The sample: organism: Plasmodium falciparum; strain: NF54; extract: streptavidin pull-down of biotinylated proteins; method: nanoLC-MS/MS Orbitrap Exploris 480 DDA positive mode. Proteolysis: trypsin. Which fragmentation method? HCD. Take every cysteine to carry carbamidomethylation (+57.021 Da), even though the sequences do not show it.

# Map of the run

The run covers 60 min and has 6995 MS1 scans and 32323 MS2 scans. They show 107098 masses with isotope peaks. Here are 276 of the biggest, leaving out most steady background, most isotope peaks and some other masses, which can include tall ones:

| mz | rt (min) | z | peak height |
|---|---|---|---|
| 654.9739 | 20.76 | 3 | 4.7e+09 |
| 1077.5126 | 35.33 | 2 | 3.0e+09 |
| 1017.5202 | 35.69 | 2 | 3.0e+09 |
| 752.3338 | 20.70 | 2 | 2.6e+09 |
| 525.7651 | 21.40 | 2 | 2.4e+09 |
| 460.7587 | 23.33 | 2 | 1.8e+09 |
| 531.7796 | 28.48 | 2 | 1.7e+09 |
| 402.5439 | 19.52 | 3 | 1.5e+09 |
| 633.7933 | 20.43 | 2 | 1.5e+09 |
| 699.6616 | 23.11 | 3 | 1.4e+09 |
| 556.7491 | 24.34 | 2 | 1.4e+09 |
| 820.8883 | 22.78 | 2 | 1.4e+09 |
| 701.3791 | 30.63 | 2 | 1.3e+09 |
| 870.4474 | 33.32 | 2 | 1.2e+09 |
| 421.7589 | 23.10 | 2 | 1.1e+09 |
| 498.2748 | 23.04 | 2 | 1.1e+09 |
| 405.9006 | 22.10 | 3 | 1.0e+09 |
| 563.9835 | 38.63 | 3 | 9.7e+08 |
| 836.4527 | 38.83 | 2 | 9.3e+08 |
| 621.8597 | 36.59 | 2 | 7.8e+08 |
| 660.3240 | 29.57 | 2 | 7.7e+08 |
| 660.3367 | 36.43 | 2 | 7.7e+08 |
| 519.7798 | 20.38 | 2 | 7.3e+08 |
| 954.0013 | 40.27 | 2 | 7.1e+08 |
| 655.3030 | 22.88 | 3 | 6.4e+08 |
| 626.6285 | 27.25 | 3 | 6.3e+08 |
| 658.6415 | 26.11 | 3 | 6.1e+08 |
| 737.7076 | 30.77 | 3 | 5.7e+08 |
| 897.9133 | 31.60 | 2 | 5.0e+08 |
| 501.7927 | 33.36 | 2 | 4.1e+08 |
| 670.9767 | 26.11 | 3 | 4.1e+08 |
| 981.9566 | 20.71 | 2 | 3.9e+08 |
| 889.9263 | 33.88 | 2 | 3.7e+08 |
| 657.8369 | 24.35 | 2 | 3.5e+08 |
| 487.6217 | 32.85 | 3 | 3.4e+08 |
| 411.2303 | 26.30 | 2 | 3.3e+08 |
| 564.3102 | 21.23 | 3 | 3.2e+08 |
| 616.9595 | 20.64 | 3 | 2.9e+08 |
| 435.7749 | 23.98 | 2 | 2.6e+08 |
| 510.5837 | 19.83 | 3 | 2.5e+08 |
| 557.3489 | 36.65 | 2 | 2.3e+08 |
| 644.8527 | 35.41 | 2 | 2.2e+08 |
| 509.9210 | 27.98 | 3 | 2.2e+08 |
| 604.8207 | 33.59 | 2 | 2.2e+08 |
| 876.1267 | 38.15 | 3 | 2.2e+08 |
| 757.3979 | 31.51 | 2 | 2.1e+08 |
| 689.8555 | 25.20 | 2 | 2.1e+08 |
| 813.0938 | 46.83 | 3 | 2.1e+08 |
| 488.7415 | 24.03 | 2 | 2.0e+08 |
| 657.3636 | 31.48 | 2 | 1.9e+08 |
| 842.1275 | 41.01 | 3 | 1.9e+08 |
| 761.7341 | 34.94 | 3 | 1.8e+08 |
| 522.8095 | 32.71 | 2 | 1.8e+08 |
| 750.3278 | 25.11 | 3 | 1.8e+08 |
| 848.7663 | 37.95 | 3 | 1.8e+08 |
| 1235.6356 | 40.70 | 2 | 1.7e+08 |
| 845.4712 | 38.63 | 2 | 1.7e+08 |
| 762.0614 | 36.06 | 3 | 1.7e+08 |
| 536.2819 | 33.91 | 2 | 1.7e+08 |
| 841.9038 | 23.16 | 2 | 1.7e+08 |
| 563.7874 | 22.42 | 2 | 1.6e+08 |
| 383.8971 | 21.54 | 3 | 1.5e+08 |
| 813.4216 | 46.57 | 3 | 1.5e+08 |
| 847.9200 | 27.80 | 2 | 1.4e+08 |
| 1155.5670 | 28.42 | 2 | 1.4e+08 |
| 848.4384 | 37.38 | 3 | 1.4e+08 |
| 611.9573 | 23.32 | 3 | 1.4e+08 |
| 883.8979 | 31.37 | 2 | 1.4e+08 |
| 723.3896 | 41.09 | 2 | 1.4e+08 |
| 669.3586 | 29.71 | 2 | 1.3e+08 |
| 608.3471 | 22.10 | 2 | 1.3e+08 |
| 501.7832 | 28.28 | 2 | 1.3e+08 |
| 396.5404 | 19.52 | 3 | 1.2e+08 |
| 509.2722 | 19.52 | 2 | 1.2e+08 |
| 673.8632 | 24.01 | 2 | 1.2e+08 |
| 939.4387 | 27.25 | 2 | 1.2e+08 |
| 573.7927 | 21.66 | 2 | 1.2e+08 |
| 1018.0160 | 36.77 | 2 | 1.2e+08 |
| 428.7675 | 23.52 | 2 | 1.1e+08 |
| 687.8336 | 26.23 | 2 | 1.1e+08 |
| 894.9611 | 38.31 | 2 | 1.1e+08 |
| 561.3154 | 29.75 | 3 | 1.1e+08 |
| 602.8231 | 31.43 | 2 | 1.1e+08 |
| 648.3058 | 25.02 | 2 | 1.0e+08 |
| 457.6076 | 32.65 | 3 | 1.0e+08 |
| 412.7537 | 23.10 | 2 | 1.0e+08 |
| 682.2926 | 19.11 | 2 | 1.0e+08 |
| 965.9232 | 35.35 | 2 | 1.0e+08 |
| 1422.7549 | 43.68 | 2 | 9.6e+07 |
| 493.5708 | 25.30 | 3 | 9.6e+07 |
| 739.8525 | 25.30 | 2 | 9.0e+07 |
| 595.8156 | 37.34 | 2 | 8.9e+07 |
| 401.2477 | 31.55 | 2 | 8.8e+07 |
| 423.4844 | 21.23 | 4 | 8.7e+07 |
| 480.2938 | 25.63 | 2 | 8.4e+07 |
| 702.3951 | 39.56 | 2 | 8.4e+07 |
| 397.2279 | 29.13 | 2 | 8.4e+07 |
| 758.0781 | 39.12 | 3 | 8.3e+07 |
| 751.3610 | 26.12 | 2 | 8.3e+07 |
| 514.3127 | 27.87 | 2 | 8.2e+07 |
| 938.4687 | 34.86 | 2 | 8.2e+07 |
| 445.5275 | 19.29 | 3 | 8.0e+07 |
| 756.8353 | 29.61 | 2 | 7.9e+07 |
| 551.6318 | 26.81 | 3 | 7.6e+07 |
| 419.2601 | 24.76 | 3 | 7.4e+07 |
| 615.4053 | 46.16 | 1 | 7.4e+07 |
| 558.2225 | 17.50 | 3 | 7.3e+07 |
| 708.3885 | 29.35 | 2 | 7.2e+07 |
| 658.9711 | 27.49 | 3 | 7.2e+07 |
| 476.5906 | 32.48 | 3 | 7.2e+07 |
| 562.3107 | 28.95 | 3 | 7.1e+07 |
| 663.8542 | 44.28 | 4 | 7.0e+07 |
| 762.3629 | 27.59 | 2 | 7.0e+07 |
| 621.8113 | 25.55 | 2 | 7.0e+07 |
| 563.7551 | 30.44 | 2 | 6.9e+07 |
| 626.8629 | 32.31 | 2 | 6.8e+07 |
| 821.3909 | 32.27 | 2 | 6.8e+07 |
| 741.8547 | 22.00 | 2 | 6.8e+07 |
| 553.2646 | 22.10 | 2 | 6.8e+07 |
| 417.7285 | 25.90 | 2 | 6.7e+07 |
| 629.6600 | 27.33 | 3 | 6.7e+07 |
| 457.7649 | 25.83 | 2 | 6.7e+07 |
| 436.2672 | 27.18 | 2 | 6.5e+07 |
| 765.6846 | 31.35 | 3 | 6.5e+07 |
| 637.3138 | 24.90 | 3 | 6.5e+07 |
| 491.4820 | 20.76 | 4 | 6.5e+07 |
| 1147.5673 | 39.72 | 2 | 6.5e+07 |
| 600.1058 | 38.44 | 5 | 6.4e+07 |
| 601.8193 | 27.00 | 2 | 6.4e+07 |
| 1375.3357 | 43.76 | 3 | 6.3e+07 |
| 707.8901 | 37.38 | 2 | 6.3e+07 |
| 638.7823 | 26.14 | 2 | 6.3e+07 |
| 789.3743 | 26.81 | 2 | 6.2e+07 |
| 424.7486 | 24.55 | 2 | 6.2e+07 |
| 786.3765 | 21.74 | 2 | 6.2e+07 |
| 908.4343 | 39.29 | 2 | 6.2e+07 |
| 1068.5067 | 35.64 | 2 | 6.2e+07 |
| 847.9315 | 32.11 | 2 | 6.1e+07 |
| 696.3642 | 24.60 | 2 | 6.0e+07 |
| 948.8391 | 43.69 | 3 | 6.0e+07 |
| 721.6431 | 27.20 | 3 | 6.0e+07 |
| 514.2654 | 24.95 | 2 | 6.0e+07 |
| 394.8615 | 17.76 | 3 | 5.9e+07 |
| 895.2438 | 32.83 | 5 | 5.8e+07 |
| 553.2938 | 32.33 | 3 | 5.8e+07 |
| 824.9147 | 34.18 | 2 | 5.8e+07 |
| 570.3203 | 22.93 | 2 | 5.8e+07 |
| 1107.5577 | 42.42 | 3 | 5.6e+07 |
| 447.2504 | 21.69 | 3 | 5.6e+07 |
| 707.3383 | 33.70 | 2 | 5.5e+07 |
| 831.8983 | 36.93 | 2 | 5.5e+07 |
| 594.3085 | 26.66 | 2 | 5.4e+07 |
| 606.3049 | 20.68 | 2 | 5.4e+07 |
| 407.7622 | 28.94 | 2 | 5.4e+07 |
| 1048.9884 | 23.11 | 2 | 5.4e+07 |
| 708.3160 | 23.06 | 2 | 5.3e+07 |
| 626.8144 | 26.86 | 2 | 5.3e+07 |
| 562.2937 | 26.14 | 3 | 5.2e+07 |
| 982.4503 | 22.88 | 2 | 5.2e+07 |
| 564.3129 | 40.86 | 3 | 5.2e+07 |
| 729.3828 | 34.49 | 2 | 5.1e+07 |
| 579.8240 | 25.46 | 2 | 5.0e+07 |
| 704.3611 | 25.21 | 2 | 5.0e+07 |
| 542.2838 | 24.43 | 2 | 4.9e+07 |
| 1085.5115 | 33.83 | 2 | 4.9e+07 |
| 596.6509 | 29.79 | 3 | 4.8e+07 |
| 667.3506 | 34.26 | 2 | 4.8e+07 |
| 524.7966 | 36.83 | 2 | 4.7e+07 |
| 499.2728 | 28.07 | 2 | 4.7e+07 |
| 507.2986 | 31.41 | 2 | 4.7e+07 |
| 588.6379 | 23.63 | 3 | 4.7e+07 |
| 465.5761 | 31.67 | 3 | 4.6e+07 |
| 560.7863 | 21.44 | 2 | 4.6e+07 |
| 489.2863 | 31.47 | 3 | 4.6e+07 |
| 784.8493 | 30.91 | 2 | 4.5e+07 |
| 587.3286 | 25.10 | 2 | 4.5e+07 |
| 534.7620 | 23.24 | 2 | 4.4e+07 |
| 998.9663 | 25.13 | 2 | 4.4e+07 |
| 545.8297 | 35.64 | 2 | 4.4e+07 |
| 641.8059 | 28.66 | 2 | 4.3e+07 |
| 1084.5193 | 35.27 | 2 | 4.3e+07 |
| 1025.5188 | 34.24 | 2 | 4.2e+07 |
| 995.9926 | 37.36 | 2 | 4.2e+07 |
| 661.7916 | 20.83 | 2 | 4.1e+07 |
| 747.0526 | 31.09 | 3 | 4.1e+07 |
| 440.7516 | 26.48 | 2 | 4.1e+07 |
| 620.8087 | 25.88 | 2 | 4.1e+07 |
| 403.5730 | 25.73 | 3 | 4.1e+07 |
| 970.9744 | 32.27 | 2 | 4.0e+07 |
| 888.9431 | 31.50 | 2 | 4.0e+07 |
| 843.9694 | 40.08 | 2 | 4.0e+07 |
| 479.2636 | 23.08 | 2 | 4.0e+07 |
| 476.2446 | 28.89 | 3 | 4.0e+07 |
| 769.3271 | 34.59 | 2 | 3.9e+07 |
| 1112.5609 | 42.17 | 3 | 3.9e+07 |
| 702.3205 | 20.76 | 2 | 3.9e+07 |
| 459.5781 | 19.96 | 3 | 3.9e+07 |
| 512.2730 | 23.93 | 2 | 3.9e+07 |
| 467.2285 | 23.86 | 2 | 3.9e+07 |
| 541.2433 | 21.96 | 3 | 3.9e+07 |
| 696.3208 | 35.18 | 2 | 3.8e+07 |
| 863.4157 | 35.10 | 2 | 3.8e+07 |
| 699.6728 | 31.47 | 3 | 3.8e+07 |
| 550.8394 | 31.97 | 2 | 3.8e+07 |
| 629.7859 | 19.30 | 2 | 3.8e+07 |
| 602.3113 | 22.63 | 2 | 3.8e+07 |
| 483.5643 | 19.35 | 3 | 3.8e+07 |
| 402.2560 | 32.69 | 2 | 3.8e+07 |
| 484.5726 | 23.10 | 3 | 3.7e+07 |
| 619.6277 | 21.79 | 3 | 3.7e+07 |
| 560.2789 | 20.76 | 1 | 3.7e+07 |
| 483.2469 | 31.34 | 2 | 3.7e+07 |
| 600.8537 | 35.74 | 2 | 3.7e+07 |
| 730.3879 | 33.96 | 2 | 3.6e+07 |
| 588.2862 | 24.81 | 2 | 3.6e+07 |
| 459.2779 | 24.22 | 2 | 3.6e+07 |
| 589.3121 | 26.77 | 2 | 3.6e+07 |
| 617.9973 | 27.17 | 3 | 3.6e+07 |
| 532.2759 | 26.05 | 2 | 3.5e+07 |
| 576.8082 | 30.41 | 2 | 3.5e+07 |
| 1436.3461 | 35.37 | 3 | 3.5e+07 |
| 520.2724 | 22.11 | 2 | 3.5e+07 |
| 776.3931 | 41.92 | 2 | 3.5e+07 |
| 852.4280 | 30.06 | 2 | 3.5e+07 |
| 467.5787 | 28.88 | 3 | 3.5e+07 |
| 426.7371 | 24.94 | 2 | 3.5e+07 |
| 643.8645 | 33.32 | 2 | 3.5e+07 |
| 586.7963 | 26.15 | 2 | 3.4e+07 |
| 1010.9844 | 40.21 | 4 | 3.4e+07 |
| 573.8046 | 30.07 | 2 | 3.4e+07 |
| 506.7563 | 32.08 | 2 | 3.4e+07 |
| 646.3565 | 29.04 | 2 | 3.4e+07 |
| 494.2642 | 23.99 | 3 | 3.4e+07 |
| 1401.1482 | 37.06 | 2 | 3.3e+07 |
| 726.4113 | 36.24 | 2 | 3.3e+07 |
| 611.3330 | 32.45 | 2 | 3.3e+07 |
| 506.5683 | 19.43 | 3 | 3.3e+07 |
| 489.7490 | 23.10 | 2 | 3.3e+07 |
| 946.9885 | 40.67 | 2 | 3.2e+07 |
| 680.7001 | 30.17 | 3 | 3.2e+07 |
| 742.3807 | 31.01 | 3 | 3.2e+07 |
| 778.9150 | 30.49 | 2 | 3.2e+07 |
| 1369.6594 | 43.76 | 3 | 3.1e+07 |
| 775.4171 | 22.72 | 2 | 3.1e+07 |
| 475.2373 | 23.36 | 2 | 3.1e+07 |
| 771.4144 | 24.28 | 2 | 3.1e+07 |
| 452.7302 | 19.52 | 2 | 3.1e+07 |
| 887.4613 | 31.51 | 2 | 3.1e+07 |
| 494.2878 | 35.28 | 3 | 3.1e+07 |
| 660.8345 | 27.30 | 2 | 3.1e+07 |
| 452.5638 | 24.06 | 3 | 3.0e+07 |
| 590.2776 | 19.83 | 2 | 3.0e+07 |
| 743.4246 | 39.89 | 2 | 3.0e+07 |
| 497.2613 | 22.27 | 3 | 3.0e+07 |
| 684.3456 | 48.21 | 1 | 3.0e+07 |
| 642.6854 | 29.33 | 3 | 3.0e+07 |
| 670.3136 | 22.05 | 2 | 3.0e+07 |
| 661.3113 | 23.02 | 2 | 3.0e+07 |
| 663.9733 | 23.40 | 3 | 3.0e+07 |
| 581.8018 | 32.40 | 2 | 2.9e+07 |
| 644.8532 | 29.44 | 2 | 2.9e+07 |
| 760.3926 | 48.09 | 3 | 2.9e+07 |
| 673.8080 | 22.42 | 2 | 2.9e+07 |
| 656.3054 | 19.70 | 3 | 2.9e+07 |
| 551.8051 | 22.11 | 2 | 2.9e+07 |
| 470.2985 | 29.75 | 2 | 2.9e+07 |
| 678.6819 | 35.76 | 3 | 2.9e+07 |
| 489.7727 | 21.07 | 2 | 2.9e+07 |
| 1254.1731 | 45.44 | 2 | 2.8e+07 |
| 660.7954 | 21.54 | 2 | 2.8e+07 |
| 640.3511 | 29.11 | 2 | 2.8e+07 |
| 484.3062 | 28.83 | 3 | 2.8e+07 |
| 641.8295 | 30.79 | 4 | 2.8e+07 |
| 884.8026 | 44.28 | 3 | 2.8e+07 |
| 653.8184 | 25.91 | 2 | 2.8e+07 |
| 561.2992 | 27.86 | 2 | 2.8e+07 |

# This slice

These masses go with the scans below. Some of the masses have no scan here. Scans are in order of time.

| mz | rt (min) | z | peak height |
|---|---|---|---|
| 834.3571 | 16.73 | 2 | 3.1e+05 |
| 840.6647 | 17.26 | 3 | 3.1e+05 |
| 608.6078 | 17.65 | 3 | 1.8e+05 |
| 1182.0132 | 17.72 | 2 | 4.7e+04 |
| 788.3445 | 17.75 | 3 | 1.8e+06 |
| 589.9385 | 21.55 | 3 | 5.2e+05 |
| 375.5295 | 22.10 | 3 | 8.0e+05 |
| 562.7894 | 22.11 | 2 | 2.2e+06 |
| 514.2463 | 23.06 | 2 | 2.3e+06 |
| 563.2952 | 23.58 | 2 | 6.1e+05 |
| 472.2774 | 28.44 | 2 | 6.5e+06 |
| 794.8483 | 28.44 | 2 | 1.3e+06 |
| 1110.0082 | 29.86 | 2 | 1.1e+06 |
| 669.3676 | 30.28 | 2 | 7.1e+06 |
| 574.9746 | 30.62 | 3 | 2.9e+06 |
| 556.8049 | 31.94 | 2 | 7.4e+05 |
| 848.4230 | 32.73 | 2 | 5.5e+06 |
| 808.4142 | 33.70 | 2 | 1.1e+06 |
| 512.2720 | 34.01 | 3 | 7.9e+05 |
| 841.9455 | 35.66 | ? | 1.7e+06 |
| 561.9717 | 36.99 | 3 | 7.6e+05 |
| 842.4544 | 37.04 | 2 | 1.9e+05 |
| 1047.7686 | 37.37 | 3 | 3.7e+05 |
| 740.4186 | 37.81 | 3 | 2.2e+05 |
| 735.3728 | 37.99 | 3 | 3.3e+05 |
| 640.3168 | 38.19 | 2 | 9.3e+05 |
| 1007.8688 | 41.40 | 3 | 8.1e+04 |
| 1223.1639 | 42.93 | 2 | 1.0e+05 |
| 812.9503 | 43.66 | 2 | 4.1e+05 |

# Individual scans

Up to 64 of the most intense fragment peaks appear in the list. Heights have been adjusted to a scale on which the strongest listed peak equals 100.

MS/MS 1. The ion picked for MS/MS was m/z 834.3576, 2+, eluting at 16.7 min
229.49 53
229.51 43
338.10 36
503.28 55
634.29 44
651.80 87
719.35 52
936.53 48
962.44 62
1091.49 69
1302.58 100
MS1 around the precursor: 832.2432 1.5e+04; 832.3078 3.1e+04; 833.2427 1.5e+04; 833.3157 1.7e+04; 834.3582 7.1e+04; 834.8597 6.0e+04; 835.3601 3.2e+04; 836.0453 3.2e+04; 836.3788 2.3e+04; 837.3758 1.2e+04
Best match: YSDPNEENTDENLK
Match confidence: fairly confident, 90%
Not ruled out: nothing close
Assignments:
503.28 → y4+
719.35 → y6+
962.44 → y8+
1091.49 → y9+
1302.58 → y11+
651.80 → y11++

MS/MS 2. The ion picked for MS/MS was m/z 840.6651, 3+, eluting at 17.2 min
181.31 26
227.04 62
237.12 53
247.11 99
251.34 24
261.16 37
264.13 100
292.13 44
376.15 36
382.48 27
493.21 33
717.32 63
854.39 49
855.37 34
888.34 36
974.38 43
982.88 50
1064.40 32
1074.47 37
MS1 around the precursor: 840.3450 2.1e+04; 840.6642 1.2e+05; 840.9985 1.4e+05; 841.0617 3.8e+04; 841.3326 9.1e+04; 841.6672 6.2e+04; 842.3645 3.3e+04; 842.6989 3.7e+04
Best match: QYTYGDEDDMNNGYHNNNNNK
Match confidence: fairly confident, 90%
Not ruled out: nothing close
Assignments:
261.16 → y2+
717.32 → y6+
854.39 → y7+
1074.47 → y9+
982.88 → y17++
1064.40 → y18++
292.13 → b2+
888.34 → y15-NH3++
974.38 → y17-NH3++
376.15 → b3-NH3+
264.13 → a2+

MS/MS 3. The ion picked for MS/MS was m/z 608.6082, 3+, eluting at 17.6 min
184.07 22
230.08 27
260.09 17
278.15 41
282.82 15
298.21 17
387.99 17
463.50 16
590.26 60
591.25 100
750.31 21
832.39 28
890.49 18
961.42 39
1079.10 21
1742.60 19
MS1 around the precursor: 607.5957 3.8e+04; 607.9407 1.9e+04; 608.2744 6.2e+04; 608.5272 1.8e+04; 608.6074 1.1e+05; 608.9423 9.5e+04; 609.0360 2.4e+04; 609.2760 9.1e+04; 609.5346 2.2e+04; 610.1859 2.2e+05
Best match: NDDNKYIEDNNNIDK
Match confidence: fairly confident, 90%
Not ruled out: nothing close
Assignments:
832.39 → y7+
961.42 → y8+
230.08 → b2+
750.31 → b6+

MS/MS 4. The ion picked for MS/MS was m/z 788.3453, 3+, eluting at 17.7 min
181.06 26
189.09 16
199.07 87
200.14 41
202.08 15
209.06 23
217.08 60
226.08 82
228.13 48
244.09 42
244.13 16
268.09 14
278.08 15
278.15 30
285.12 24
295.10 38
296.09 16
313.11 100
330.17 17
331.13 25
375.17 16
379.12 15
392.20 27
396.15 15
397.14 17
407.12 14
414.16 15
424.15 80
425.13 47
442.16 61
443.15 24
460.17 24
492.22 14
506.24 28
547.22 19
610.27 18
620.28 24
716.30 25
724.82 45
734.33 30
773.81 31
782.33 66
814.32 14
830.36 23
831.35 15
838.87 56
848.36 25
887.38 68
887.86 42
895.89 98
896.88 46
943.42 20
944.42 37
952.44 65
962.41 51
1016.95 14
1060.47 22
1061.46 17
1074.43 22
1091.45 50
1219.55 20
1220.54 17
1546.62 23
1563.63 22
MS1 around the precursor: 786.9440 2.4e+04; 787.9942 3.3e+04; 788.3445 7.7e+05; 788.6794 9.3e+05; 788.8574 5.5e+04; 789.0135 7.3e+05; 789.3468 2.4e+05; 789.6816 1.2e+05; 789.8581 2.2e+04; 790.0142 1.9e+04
Best match: ENSEINLDNDKENNNNNNMK
Match confidence: confident, 99%
Not ruled out: nothing close
Assignments:
278.15 → y2+
392.20 → y3+
506.24 → y4+
620.28 → y5+
734.33 → y6+
848.36 → y7+
962.41 → y8+
1091.45 → y9+
1219.55 → y10+
610.27 → y10++
724.82 → y12++
1563.63 → y13+
782.33 → y13++
838.87 → y14++
895.89 → y15++
952.44 → y16++
1016.95 → y17++
1060.47 → y18++
244.09 → b2+
331.13 → b3+
460.17 → b4+
375.17 → y3-NH3+
831.35 → y7-NH3+
1074.43 → y9-NH3+
716.30 → y12-NH3++
1546.62 → y13-NH3+
773.81 → y13-NH3++
830.36 → y14-NH3++
887.38 → y15-NH3++
943.42 → y16-H2O++
226.08 → b2-H2O+
313.11 → b3-H2O+
442.16 → b4-H2O+
189.09 → int(SE-CO)
199.07 → int(SE-H2O)
200.14 → int(IN-CO)
202.08 → int(NS)
217.08 → int(SE)
228.13 → int(IN)
330.17 → int(SEI)

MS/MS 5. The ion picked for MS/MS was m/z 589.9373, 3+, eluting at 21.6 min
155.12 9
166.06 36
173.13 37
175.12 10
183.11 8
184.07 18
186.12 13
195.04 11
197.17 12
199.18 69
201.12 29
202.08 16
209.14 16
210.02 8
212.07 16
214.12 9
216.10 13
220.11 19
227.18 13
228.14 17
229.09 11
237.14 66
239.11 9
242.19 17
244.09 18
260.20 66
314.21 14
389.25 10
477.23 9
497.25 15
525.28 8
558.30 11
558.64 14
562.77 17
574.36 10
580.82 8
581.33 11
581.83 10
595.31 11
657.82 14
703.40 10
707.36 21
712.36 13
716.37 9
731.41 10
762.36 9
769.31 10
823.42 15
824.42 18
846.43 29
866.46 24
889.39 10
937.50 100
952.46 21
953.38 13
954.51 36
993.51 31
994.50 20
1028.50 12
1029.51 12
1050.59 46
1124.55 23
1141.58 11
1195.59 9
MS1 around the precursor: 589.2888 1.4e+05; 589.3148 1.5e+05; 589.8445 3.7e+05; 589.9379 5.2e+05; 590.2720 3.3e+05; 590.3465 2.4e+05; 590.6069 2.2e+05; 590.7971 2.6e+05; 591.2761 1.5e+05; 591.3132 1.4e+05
Best match: NNDSNVMFDDNINKK
Match confidence: fairly confident, 90%
Not ruled out: nothing close
Assignments:
389.25 → y3+
731.41 → y6+
846.43 → y7+
993.51 → y8+
497.25 → y8++
1124.55 → y9+
562.77 → y9++
229.09 → b2+
212.07 → b2-NH3+
Likely co-fragmented peptide: KLAYEIQSVK [z=2] - b2+ 242.19, y5+ 574.36, y6+ 703.40, y7+ 866.46, y8+ 937.50, y9+ 1050.59

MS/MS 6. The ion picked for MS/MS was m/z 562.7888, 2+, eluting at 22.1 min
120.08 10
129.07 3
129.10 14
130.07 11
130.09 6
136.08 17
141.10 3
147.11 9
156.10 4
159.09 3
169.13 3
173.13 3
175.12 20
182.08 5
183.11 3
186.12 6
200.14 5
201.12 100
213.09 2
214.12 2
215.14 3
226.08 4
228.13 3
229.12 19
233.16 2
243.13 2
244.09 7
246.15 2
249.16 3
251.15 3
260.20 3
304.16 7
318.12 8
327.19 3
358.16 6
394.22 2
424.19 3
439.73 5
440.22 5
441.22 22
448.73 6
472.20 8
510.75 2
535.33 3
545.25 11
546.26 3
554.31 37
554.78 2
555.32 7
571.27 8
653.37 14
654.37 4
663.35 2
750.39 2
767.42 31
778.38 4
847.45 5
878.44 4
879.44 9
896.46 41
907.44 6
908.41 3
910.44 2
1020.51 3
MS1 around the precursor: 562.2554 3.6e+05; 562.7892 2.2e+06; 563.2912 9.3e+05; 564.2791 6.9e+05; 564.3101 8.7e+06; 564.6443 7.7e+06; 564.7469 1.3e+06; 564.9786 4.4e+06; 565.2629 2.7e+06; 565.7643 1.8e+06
Best match: DIENVIHER
Match confidence: confident, 99%
Not ruled out: nothing close
Assignments:
175.12 → y1+
304.16 → y2+
441.22 → y3+
554.31 → y4+
653.37 → y5+
327.19 → y5++
767.42 → y6+
896.46 → y7+
448.73 → y7++
229.12 → b2+
358.16 → b3+
472.20 → b4+
571.27 → b5+
424.19 → y3-NH3+
750.39 → y6-NH3+
879.44 → y7-NH3+
439.73 → y7-H2O++
440.22 → y7-NH3++
201.12 → a2+
186.12 → int(NV-CO)
214.12 → int(NV)
215.14 → int(IE-CO)
226.08 → int(EN-H2O)
243.13 → int(IE)
244.09 → int(EN)
251.15 → int(IH)

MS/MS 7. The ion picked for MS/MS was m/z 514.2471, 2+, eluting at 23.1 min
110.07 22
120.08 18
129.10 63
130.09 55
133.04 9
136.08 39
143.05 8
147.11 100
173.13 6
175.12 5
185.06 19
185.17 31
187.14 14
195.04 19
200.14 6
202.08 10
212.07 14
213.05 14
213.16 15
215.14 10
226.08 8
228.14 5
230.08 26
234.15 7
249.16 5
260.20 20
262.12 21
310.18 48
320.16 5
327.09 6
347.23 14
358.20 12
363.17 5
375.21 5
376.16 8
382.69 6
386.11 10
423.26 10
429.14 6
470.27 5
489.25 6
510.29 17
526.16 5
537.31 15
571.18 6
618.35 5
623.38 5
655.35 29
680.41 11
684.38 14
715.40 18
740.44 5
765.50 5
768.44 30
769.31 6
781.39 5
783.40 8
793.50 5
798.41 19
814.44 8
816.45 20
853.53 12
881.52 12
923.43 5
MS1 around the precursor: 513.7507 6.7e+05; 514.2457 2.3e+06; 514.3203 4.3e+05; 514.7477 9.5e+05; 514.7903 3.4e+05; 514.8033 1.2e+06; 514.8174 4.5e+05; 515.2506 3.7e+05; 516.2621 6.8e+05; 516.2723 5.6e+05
Best match: DNNFNIYK
Match confidence: confident, 99%
Not ruled out: nothing close
Assignments:
147.11 → y1+
310.18 → y2+
423.26 → y3+
537.31 → y4+
684.38 → y5+
798.41 → y6+
230.08 → b2+
129.10 → y1-H2O+
130.09 → y1-NH3+
781.39 → y6-NH3+
212.07 → b2-H2O+
213.05 → b2-NH3+
327.09 → b3-NH3+
202.08 → a2+
200.14 → int(NI-CO)
228.14 → int(NI)
262.12 → int(NF)
375.21 → int(FNI)
376.16 → int(NNF)
489.25 → int(NFNI)
120.08 → imm(F)
136.08 → imm(Y)

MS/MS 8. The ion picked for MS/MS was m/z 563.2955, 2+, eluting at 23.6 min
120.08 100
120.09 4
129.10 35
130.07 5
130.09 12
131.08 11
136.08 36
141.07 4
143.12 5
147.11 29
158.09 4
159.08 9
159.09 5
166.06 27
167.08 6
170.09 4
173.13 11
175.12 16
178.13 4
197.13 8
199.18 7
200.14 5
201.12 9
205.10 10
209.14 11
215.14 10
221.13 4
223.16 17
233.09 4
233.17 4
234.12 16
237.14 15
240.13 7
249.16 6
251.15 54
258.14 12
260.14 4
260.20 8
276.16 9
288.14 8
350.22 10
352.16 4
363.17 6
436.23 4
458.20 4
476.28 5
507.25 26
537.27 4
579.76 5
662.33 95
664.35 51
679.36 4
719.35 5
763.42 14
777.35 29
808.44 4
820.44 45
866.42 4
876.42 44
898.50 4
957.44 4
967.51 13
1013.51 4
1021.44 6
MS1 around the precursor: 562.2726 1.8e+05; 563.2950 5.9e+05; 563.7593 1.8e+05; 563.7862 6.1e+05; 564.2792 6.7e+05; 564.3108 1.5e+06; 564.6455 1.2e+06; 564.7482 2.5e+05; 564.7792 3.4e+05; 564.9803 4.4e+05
Best match: GTFGVTSSIEK
Match confidence: confident, 99%
Not ruled out: nothing close
Assignments:
147.11 → y1+
276.16 → y2+
664.35 → y6+
763.42 → y7+
820.44 → y8+
967.51 → y9+
159.08 → b2+
363.17 → b4+
129.10 → y1-H2O+
130.09 → y1-NH3+
258.14 → y2-H2O+
141.07 → b2-H2O+
288.14 → b3-H2O+
131.08 → a2+
120.08 → imm(F)

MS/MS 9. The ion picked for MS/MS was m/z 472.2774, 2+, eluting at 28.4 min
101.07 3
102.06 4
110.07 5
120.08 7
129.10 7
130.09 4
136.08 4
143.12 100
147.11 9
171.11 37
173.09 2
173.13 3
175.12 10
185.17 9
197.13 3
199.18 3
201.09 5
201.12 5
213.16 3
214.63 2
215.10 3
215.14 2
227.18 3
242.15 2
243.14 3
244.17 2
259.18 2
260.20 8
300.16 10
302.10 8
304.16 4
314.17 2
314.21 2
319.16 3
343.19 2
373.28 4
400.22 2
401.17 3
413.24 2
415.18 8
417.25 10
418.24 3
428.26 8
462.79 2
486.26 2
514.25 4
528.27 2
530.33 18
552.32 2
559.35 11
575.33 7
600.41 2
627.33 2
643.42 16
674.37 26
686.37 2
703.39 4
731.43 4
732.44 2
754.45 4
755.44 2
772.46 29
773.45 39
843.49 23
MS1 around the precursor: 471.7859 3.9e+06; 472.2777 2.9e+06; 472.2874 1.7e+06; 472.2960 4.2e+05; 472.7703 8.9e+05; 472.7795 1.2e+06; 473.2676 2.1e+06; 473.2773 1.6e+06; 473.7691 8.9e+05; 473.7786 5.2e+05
Best match: GIVDGELLK
Match confidence: confident, 99%
Not ruled out: nothing close
Assignments:
147.11 → y1+
260.20 → y2+
373.28 → y3+
559.35 → y5+
674.37 → y6+
773.45 → y7+
171.11 → b2+
129.10 → y1-H2O+
130.09 → y1-NH3+
143.12 → a2+
185.17 → int(IV-CO)
199.18 → int(LL-CO)
213.16 → int(IV)
215.10 → int(VD)
215.14 → int(EL-CO)
227.18 → int(LL)
243.14 → int(EL)
302.10 → int(DGE)
401.17 → int(VDGE)
415.18 → int(DGEL)
102.06 → imm(E)
Likely co-fragmented peptide: VAELLLER [z=2] - y1+ 175.12, b3+ 300.16, y2+ 304.16, b4+ 413.24, y3+ 417.25, y4+ 530.33, y5+ 643.42, y6+ 772.46, y7+ 843.49

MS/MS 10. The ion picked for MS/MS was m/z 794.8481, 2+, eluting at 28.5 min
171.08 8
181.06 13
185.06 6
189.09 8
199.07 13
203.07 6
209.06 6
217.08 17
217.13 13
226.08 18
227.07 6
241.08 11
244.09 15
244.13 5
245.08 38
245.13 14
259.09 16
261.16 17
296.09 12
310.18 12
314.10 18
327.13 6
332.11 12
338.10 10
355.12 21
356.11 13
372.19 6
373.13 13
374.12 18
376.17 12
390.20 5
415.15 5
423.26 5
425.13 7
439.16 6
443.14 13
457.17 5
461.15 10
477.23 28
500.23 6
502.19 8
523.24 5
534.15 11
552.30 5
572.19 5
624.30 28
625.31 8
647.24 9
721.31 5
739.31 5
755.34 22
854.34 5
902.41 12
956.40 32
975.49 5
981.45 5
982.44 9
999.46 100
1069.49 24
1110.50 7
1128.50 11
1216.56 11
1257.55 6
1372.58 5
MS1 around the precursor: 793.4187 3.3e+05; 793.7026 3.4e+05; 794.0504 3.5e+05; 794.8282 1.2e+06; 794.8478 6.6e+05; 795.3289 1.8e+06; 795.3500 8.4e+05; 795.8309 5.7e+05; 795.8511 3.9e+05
Best match: ENEFLCDEEIYK
Match confidence: confident, 99%
Not ruled out: nothing close
Assignments:
310.18 → y2+
423.26 → y3+
552.30 → y4+
956.40 → y7+
1069.49 → y8+
1216.56 → y9+
244.09 → b2+
373.13 → b3+
226.08 → b2-H2O+
227.07 → b2-NH3+
355.12 → b3-H2O+
356.11 → b3-NH3+
502.19 → b4-H2O+
374.12 → int(DEE)
534.15 → int(CDEE)
Likely co-fragmented peptide: ESDEEPFMFSENK [z=2] - b2+ 217.08, y2+ 261.16, b3+ 332.11, y3+ 390.20, b4+ 461.15, y4+ 477.23, y5+ 624.30, y6+ 755.34, y7+ 902.41, y8+ 999.46, y9+ 1128.50, y10+ 1257.55, y11+ 1372.58

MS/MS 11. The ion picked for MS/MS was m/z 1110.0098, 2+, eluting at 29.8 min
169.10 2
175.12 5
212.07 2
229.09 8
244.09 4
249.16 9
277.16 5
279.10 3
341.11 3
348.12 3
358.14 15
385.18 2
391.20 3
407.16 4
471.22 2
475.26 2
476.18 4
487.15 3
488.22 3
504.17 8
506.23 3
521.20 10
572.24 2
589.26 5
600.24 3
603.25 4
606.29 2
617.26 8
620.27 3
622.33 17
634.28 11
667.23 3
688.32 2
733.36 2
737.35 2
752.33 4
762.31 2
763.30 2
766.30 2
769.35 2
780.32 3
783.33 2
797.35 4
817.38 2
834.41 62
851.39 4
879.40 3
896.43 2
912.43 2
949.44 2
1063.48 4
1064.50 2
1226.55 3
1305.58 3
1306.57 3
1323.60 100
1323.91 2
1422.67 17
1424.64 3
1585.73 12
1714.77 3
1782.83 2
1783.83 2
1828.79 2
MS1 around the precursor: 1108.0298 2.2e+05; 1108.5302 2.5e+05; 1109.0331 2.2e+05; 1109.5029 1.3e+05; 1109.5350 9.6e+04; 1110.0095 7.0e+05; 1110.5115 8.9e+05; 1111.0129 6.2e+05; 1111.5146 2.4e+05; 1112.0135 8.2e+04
Best match: YINNEYVPYNDPDFSNVR
Match confidence: confident, 99%
Not ruled out: nothing close
Assignments:
175.12 → y1+
475.26 → y4+
622.33 → y5+
737.35 → y6+
834.41 → y7+
949.44 → y8+
1063.48 → y9+
1226.55 → y10+
1323.60 → y11+
1422.67 → y12+
1585.73 → y13+
1714.77 → y14+
277.16 → b2+
391.20 → b3+
634.28 → b5+
797.35 → b6+
817.38 → y7-NH3+
1305.58 → y11-H2O+
1306.57 → y11-NH3+
617.26 → b5-NH3+
780.32 → b6-NH3+
249.16 → a2+
606.29 → a5+
769.35 → a6+
229.09 → int(NN)
244.09 → int(NE)
358.14 → int(NNE)
407.16 → int(NEY)
471.22 → int(INNE)
521.20 → int(NNEY)

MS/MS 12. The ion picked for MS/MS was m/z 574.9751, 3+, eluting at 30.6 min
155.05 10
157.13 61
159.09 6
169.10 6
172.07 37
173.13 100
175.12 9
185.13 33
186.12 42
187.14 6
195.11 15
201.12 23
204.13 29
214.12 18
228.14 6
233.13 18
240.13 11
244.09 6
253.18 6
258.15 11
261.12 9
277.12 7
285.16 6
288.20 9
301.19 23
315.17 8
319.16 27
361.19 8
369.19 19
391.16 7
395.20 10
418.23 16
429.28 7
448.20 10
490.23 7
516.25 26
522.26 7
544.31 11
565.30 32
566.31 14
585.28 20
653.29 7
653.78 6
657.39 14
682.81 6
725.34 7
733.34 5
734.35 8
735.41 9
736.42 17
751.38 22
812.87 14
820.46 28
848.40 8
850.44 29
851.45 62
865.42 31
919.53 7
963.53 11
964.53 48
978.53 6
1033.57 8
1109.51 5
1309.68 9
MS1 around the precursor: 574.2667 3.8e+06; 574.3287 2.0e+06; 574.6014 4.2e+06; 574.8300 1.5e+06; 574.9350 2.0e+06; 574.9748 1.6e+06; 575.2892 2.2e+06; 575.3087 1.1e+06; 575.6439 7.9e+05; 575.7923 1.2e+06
Best match: TVNVFENVYLDKPGK
Match confidence: confident, 99%
Not ruled out: nothing close
Assignments:
204.13 → y2+
301.19 → y3+
429.28 → y4+
544.31 → y5+
657.39 → y6+
820.46 → y7+
919.53 → y8+
1033.57 → y9+
1309.68 → y11+
201.12 → b2+
315.17 → b3+
186.12 → y2-H2O+
173.13 → a2+
361.19 → int(NVF)
391.16 → int(FEN)
490.23 → int(NVFE)

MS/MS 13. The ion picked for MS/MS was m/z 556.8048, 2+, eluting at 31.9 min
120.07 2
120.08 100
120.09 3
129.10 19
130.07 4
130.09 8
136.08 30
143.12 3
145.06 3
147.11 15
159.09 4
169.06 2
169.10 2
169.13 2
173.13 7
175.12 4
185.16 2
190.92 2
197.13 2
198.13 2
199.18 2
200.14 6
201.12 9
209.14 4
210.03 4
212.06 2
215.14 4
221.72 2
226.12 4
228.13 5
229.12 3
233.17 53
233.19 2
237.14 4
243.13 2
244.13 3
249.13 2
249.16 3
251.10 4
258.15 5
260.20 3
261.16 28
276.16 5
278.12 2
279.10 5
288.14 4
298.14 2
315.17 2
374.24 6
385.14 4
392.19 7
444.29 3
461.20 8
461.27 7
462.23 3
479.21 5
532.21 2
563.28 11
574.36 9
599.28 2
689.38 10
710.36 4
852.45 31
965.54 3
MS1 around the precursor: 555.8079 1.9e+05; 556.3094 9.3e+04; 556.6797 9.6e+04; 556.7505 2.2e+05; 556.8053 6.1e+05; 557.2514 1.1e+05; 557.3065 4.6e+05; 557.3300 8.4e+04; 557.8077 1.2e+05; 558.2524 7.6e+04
Best match: FLYDLSINK
Match confidence: confident, 99%
Not ruled out: nothing close
Assignments:
147.11 → y1+
374.24 → y3+
461.27 → y4+
574.36 → y5+
689.38 → y6+
965.54 → y8+
261.16 → b2+
852.45 → b7+
129.10 → y1-H2O+
130.09 → y1-NH3+
244.13 → y2-NH3+
233.17 → a2+
173.13 → int(LS-CO)
200.14 → int(IN-CO)
201.12 → int(LS)
228.13 → int(IN)
229.12 → int(DL)
251.10 → int(YD-CO)
279.10 → int(YD)
315.17 → int(SIN)
392.19 → int(LYD)
479.21 → int(YDLS)
120.08 → imm(F)
136.08 → imm(Y)

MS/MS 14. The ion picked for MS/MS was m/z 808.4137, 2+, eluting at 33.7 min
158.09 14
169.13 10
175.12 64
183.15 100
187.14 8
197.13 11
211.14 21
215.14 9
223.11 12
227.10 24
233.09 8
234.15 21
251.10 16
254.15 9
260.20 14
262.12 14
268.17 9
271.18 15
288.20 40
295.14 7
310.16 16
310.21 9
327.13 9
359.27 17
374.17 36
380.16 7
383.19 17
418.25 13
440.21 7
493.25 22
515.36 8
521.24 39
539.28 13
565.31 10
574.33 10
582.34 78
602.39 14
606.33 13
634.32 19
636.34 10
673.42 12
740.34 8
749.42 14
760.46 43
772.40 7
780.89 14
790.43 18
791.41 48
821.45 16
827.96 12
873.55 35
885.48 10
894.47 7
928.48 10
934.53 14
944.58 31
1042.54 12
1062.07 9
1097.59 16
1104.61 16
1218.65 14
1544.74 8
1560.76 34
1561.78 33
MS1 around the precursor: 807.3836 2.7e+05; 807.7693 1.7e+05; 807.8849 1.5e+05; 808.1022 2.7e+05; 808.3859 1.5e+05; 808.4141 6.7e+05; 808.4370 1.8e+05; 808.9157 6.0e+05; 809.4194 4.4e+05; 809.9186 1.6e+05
Best match: YSFNCALSASGVVLK
Match confidence: confident, 99%
Not ruled out: nothing close
Assignments:
260.20 → y2+
359.27 → y3+
515.36 → y5+
602.39 → y6+
673.42 → y7+
760.46 → y8+
873.55 → y9+
944.58 → y10+
1104.61 → y11+
1218.65 → y12+
251.10 → b2+
233.09 → b2-H2O+
380.16 → b3-H2O+
223.11 → a2+

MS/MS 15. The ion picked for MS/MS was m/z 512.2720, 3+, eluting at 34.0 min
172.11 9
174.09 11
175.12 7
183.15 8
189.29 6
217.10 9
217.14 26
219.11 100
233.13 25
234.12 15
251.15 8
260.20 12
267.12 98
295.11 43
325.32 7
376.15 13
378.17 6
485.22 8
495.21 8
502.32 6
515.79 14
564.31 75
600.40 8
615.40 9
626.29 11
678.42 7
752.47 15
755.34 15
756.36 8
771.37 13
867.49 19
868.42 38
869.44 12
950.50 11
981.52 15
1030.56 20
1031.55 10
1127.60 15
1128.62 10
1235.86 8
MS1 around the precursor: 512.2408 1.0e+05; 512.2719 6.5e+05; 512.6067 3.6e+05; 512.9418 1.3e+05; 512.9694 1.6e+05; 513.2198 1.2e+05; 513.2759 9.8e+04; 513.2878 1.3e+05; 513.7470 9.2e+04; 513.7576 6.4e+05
Best match: YMIPYDHLELIK
Match confidence: confident, 99%
Not ruled out: nothing close
Assignments:
260.20 → y2+
502.32 → y4+
615.40 → y5+
752.47 → y6+
867.49 → y7+
1030.56 → y8+
515.79 → y8++
1127.60 → y9+
564.31 → y9++
295.11 → b2+
267.12 → a2+
251.15 → int(HL)
376.15 → int(PYD)
755.34 → int(PYDHLE)

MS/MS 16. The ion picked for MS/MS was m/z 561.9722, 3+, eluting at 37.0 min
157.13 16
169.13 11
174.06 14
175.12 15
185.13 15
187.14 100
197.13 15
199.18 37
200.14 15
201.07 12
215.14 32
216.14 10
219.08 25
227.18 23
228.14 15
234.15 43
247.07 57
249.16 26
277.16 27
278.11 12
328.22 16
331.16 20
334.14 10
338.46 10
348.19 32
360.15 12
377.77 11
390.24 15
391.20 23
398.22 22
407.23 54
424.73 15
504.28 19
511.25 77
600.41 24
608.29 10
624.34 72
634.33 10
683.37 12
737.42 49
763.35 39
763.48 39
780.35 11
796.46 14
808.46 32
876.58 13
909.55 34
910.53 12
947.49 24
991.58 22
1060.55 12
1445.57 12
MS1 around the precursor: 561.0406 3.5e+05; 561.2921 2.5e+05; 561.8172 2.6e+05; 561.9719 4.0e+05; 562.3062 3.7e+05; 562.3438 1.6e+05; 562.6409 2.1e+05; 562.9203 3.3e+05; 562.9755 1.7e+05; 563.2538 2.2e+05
Best match: SKDVFGELALLYNSK
Match confidence: confident, 99%
Not ruled out: nothing close
Assignments:
234.15 → y2+
348.19 → y3+
511.25 → y4+
624.34 → y5+
737.42 → y6+
808.46 → y7+
216.14 → b2+
331.16 → b3+
634.33 → b6+
763.35 → b7+
947.49 → b9+
1060.55 → b10+
390.24 → int(LLY)
391.20 → int(LYN)
504.28 → int(LLYN)
Likely co-fragmented peptide: TILIYIPYK [z=2] - b2+ 215.14, b3+ 328.22, y3+ 407.23, y6+ 796.46, y7+ 909.55

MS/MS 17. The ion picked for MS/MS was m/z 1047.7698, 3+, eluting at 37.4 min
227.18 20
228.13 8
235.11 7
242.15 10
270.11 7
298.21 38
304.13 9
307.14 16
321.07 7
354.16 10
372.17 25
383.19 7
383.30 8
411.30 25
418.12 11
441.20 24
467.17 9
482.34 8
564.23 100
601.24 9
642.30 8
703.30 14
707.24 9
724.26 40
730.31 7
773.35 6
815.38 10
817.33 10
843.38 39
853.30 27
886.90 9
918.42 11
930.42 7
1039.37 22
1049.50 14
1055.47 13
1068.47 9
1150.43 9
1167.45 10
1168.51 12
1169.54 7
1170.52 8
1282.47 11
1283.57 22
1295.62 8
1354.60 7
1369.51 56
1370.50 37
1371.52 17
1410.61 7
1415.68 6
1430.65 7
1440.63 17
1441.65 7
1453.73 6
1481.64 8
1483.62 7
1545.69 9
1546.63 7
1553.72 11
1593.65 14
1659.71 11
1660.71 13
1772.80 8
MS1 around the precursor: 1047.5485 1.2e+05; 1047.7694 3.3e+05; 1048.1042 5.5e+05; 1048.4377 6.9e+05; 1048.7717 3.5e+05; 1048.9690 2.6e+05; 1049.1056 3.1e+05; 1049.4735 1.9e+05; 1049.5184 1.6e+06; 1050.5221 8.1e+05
Best match: SFHPTCLPDLDFDNISDQWECPCCK
Match confidence: confident, 99%
Not ruled out: nothing close
Assignments:
307.14 → y2+
467.17 → y3+
564.23 → y4+
724.26 → y5+
853.30 → y6+
1039.37 → y7+
1167.45 → y8+
1282.47 → y9+
1369.51 → y10+
235.11 → b2+
372.17 → b3+
730.31 → b6+
843.38 → b7+
1055.47 → b9+
1283.57 → b11+
642.30 → b11++
1430.65 → b12+
1545.69 → b13+
773.35 → b13++
1659.71 → b14+
1772.80 → b15+
886.90 → b15++
930.42 → b16++
707.24 → y5-NH3+
1150.43 → y8-NH3+
354.16 → b3-H2O+
228.13 → int(NI)
321.07 → int(CC)
418.12 → int(CPC)
441.20 → int(PDLD)
703.30 → int(PDLDFD)
1660.71 → b14+ isotope

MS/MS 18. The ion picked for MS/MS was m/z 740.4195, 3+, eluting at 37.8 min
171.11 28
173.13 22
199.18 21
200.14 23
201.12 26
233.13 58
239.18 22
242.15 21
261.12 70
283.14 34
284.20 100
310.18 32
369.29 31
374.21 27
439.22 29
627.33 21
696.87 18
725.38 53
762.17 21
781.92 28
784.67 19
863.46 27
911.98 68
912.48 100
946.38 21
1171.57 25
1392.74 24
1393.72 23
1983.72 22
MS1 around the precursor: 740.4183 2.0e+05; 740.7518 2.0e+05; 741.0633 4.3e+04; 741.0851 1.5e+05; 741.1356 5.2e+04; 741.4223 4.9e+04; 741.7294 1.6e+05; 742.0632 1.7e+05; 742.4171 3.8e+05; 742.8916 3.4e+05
Best match: LGILPYLGPDGKTQITIEYK
Match confidence: fairly confident, 90%
Not ruled out: nothing close
Assignments:
310.18 → y2+
439.22 → y3+
1392.74 → y12+
696.87 → y12++
725.38 → y13++
781.92 → y14++
863.46 → y15++
911.98 → y16++
171.11 → b2+
284.20 → b3+
233.13 → int(PY-CO)
242.15 → int(QI)
261.12 → int(PY)
374.21 → int(LPY)
912.48 → y16++ isotope

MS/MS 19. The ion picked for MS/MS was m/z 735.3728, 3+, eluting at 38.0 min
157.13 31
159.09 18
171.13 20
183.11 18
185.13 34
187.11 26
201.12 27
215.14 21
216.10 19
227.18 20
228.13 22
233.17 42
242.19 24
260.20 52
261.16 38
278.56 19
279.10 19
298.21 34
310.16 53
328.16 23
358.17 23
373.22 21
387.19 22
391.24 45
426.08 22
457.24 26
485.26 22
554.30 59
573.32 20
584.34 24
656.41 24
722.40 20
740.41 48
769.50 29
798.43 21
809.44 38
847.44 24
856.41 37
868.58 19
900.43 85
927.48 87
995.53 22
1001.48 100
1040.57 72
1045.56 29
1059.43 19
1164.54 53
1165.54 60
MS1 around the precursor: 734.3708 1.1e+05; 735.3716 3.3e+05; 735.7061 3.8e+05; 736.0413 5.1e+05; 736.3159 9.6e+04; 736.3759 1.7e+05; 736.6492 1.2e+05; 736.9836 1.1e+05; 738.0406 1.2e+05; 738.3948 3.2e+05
Best match: IKQDVVDELYTCSVYMLK
Match confidence: confident, 99%
Not ruled out: nothing close
Assignments:
260.20 → y2+
391.24 → y3+
554.30 → y4+
740.41 → y6+
900.43 → y7+
1001.48 → y8+
1164.54 → y9+
242.19 → b2+
584.34 → b5+
798.43 → b7+
927.48 → b8+
1040.57 → b9+
187.11 → int(SV)
1165.54 → y9+ isotope

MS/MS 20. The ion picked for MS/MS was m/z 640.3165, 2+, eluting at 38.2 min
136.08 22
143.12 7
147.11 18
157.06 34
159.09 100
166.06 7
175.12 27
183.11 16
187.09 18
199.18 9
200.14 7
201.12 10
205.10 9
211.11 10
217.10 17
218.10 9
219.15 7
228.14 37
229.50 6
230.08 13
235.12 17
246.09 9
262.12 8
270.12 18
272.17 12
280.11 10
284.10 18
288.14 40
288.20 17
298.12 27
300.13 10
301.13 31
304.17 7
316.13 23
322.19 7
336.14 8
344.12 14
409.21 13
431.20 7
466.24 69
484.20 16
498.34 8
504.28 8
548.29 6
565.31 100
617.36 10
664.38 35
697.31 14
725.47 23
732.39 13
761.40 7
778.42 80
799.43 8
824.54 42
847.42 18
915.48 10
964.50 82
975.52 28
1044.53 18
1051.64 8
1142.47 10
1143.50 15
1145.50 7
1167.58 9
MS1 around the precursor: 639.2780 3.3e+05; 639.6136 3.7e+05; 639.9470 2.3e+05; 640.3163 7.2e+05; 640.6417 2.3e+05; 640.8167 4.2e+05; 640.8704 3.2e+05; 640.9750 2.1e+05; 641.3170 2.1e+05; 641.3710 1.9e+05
Best match: EWWNVVGSFR
Match confidence: confident, 99%
Not ruled out: nothing close
Assignments:
175.12 → y1+
322.19 → y2+
466.24 → y4+
565.31 → y5+
664.38 → y6+
778.42 → y7+
964.50 → y8+
316.13 → b2+
548.29 → y5-NH3+
761.40 → y7-NH3+
298.12 → b2-H2O+
484.20 → b3-H2O+
697.31 → b5-H2O+
288.14 → a2+
301.13 → int(WN)
159.09 → imm(W)
Likely co-fragmented peptide: NDNIVNILLPR [z=2] - b2+ 230.08, y2+ 272.17, b3+ 344.12, y4+ 498.34, y6+ 725.47, y7+ 824.54

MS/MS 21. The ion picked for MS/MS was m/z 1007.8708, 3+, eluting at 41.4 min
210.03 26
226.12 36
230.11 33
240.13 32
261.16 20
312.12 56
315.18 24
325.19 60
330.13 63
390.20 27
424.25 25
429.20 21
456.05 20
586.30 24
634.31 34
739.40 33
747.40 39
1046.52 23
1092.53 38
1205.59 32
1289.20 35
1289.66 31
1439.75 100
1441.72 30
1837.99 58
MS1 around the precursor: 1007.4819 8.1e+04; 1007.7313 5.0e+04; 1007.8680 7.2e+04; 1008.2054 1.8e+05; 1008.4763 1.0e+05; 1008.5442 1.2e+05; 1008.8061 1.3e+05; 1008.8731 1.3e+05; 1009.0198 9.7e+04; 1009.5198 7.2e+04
Best match: none found

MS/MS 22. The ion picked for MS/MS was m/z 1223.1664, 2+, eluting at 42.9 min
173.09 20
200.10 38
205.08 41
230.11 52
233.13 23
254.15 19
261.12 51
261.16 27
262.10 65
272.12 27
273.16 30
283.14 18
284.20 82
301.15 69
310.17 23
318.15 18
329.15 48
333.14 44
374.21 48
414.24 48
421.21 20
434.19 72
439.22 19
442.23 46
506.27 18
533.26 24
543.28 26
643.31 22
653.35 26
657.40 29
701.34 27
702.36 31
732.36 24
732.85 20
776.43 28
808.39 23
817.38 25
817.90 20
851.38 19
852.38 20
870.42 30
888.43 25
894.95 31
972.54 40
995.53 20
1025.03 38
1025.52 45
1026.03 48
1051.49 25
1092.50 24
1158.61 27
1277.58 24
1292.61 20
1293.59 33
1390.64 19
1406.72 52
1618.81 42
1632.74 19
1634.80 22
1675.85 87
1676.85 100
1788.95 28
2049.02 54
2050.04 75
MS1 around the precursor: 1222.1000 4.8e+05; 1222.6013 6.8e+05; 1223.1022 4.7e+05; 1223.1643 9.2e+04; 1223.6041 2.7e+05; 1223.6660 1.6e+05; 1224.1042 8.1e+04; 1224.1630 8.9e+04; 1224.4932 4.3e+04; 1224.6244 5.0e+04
Relative to scan 18, the neutral mass is about 226.08 Da heavier. Recurring here: that scan's b3+, y2+ and y3+. Shifted by that mass, divided by the ion's charge: that scan's y12+ to 1618.81, y14++ to 894.95, y16++ to 1025.03.
Best match: LGILPYLGPDGK[Biotin]TQITIEYK
Match confidence: fairly confident, 90%
Not ruled out: nothing close
Assignments:
310.17 → y2+
439.22 → y3+
653.35 → y5+
995.53 → y8+
1406.72 → y10+
1618.81 → y12+
1675.85 → y13+
1788.95 → y14+
894.95 → y14++
2049.02 → y16+
1025.03 → y16++
284.20 → b3+
657.40 → b6+
776.43 → b13++
421.21 → y3-H2O+
374.21 → int(LPY)
1676.85 → y13+ isotope
2050.04 → y16+ isotope

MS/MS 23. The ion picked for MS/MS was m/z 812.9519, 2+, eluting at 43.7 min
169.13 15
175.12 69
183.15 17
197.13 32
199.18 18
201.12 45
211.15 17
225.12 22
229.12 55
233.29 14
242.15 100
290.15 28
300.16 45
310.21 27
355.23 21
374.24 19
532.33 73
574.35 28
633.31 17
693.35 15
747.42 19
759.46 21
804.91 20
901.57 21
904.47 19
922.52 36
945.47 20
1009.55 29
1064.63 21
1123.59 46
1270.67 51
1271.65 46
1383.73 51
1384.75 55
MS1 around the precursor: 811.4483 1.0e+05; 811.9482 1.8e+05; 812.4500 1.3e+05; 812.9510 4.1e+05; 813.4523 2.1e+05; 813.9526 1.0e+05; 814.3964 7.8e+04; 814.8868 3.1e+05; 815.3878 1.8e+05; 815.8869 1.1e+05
Best match: IQLFNSYNIPFLR
Match confidence: confident, 99%
Not ruled out: nothing close
Assignments:
175.12 → y1+
532.33 → y4+
759.46 → y6+
922.52 → y7+
1009.55 → y8+
1123.59 → y9+
1270.67 → y10+
1383.73 → y11+
242.15 → b2+
355.23 → b3+
225.12 → b2-NH3+
183.15 → int(IP-CO)
211.15 → int(IP)
1384.75 → y11+ isotope

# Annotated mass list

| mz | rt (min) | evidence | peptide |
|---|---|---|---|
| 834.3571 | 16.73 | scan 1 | YSDPNEENTDENLK |
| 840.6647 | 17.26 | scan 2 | QYTYGDEDDMNNGYHNNNNNK |
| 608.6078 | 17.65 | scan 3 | NDDNKYIEDNNNIDK |
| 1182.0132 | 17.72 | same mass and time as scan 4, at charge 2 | ENSEINLDNDKENNNNNNMK |
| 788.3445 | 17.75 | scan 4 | ENSEINLDNDKENNNNNNMK |
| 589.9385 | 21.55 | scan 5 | NNDSNVMFDDNINKK |
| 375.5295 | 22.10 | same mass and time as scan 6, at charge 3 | DIENVIHER |
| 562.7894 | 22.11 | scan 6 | DIENVIHER |
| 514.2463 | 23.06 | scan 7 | DNNFNIYK |
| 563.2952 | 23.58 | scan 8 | GTFGVTSSIEK |
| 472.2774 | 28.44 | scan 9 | GIVDGELLK |
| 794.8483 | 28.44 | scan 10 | ENEFLCDEEIYK |
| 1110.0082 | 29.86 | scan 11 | YINNEYVPYNDPDFSNVR |
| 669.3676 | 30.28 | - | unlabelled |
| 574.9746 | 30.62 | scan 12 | TVNVFENVYLDKPGK |
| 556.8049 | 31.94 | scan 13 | FLYDLSINK |
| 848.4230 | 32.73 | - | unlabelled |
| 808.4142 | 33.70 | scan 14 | YSFNCALSASGVVLK |
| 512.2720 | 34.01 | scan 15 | YMIPYDHLELIK |
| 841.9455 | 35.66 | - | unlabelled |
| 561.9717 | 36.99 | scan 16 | SKDVFGELALLYNSK |
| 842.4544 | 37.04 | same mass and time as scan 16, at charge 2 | SKDVFGELALLYNSK |
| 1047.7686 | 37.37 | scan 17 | SFHPTCLPDLDFDNISDQWECPCCK |
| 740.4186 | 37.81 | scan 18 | LGILPYLGPDGKTQITIEYK |
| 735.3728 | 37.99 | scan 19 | IKQDVVDELYTCSVYMLK |
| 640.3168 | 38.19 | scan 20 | EWWNVVGSFR |
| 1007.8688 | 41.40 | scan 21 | unlabelled |
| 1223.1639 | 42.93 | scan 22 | LGILPYLGPDGK[Biotin]TQITIEYK |
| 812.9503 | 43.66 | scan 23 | IQLFNSYNIPFLR |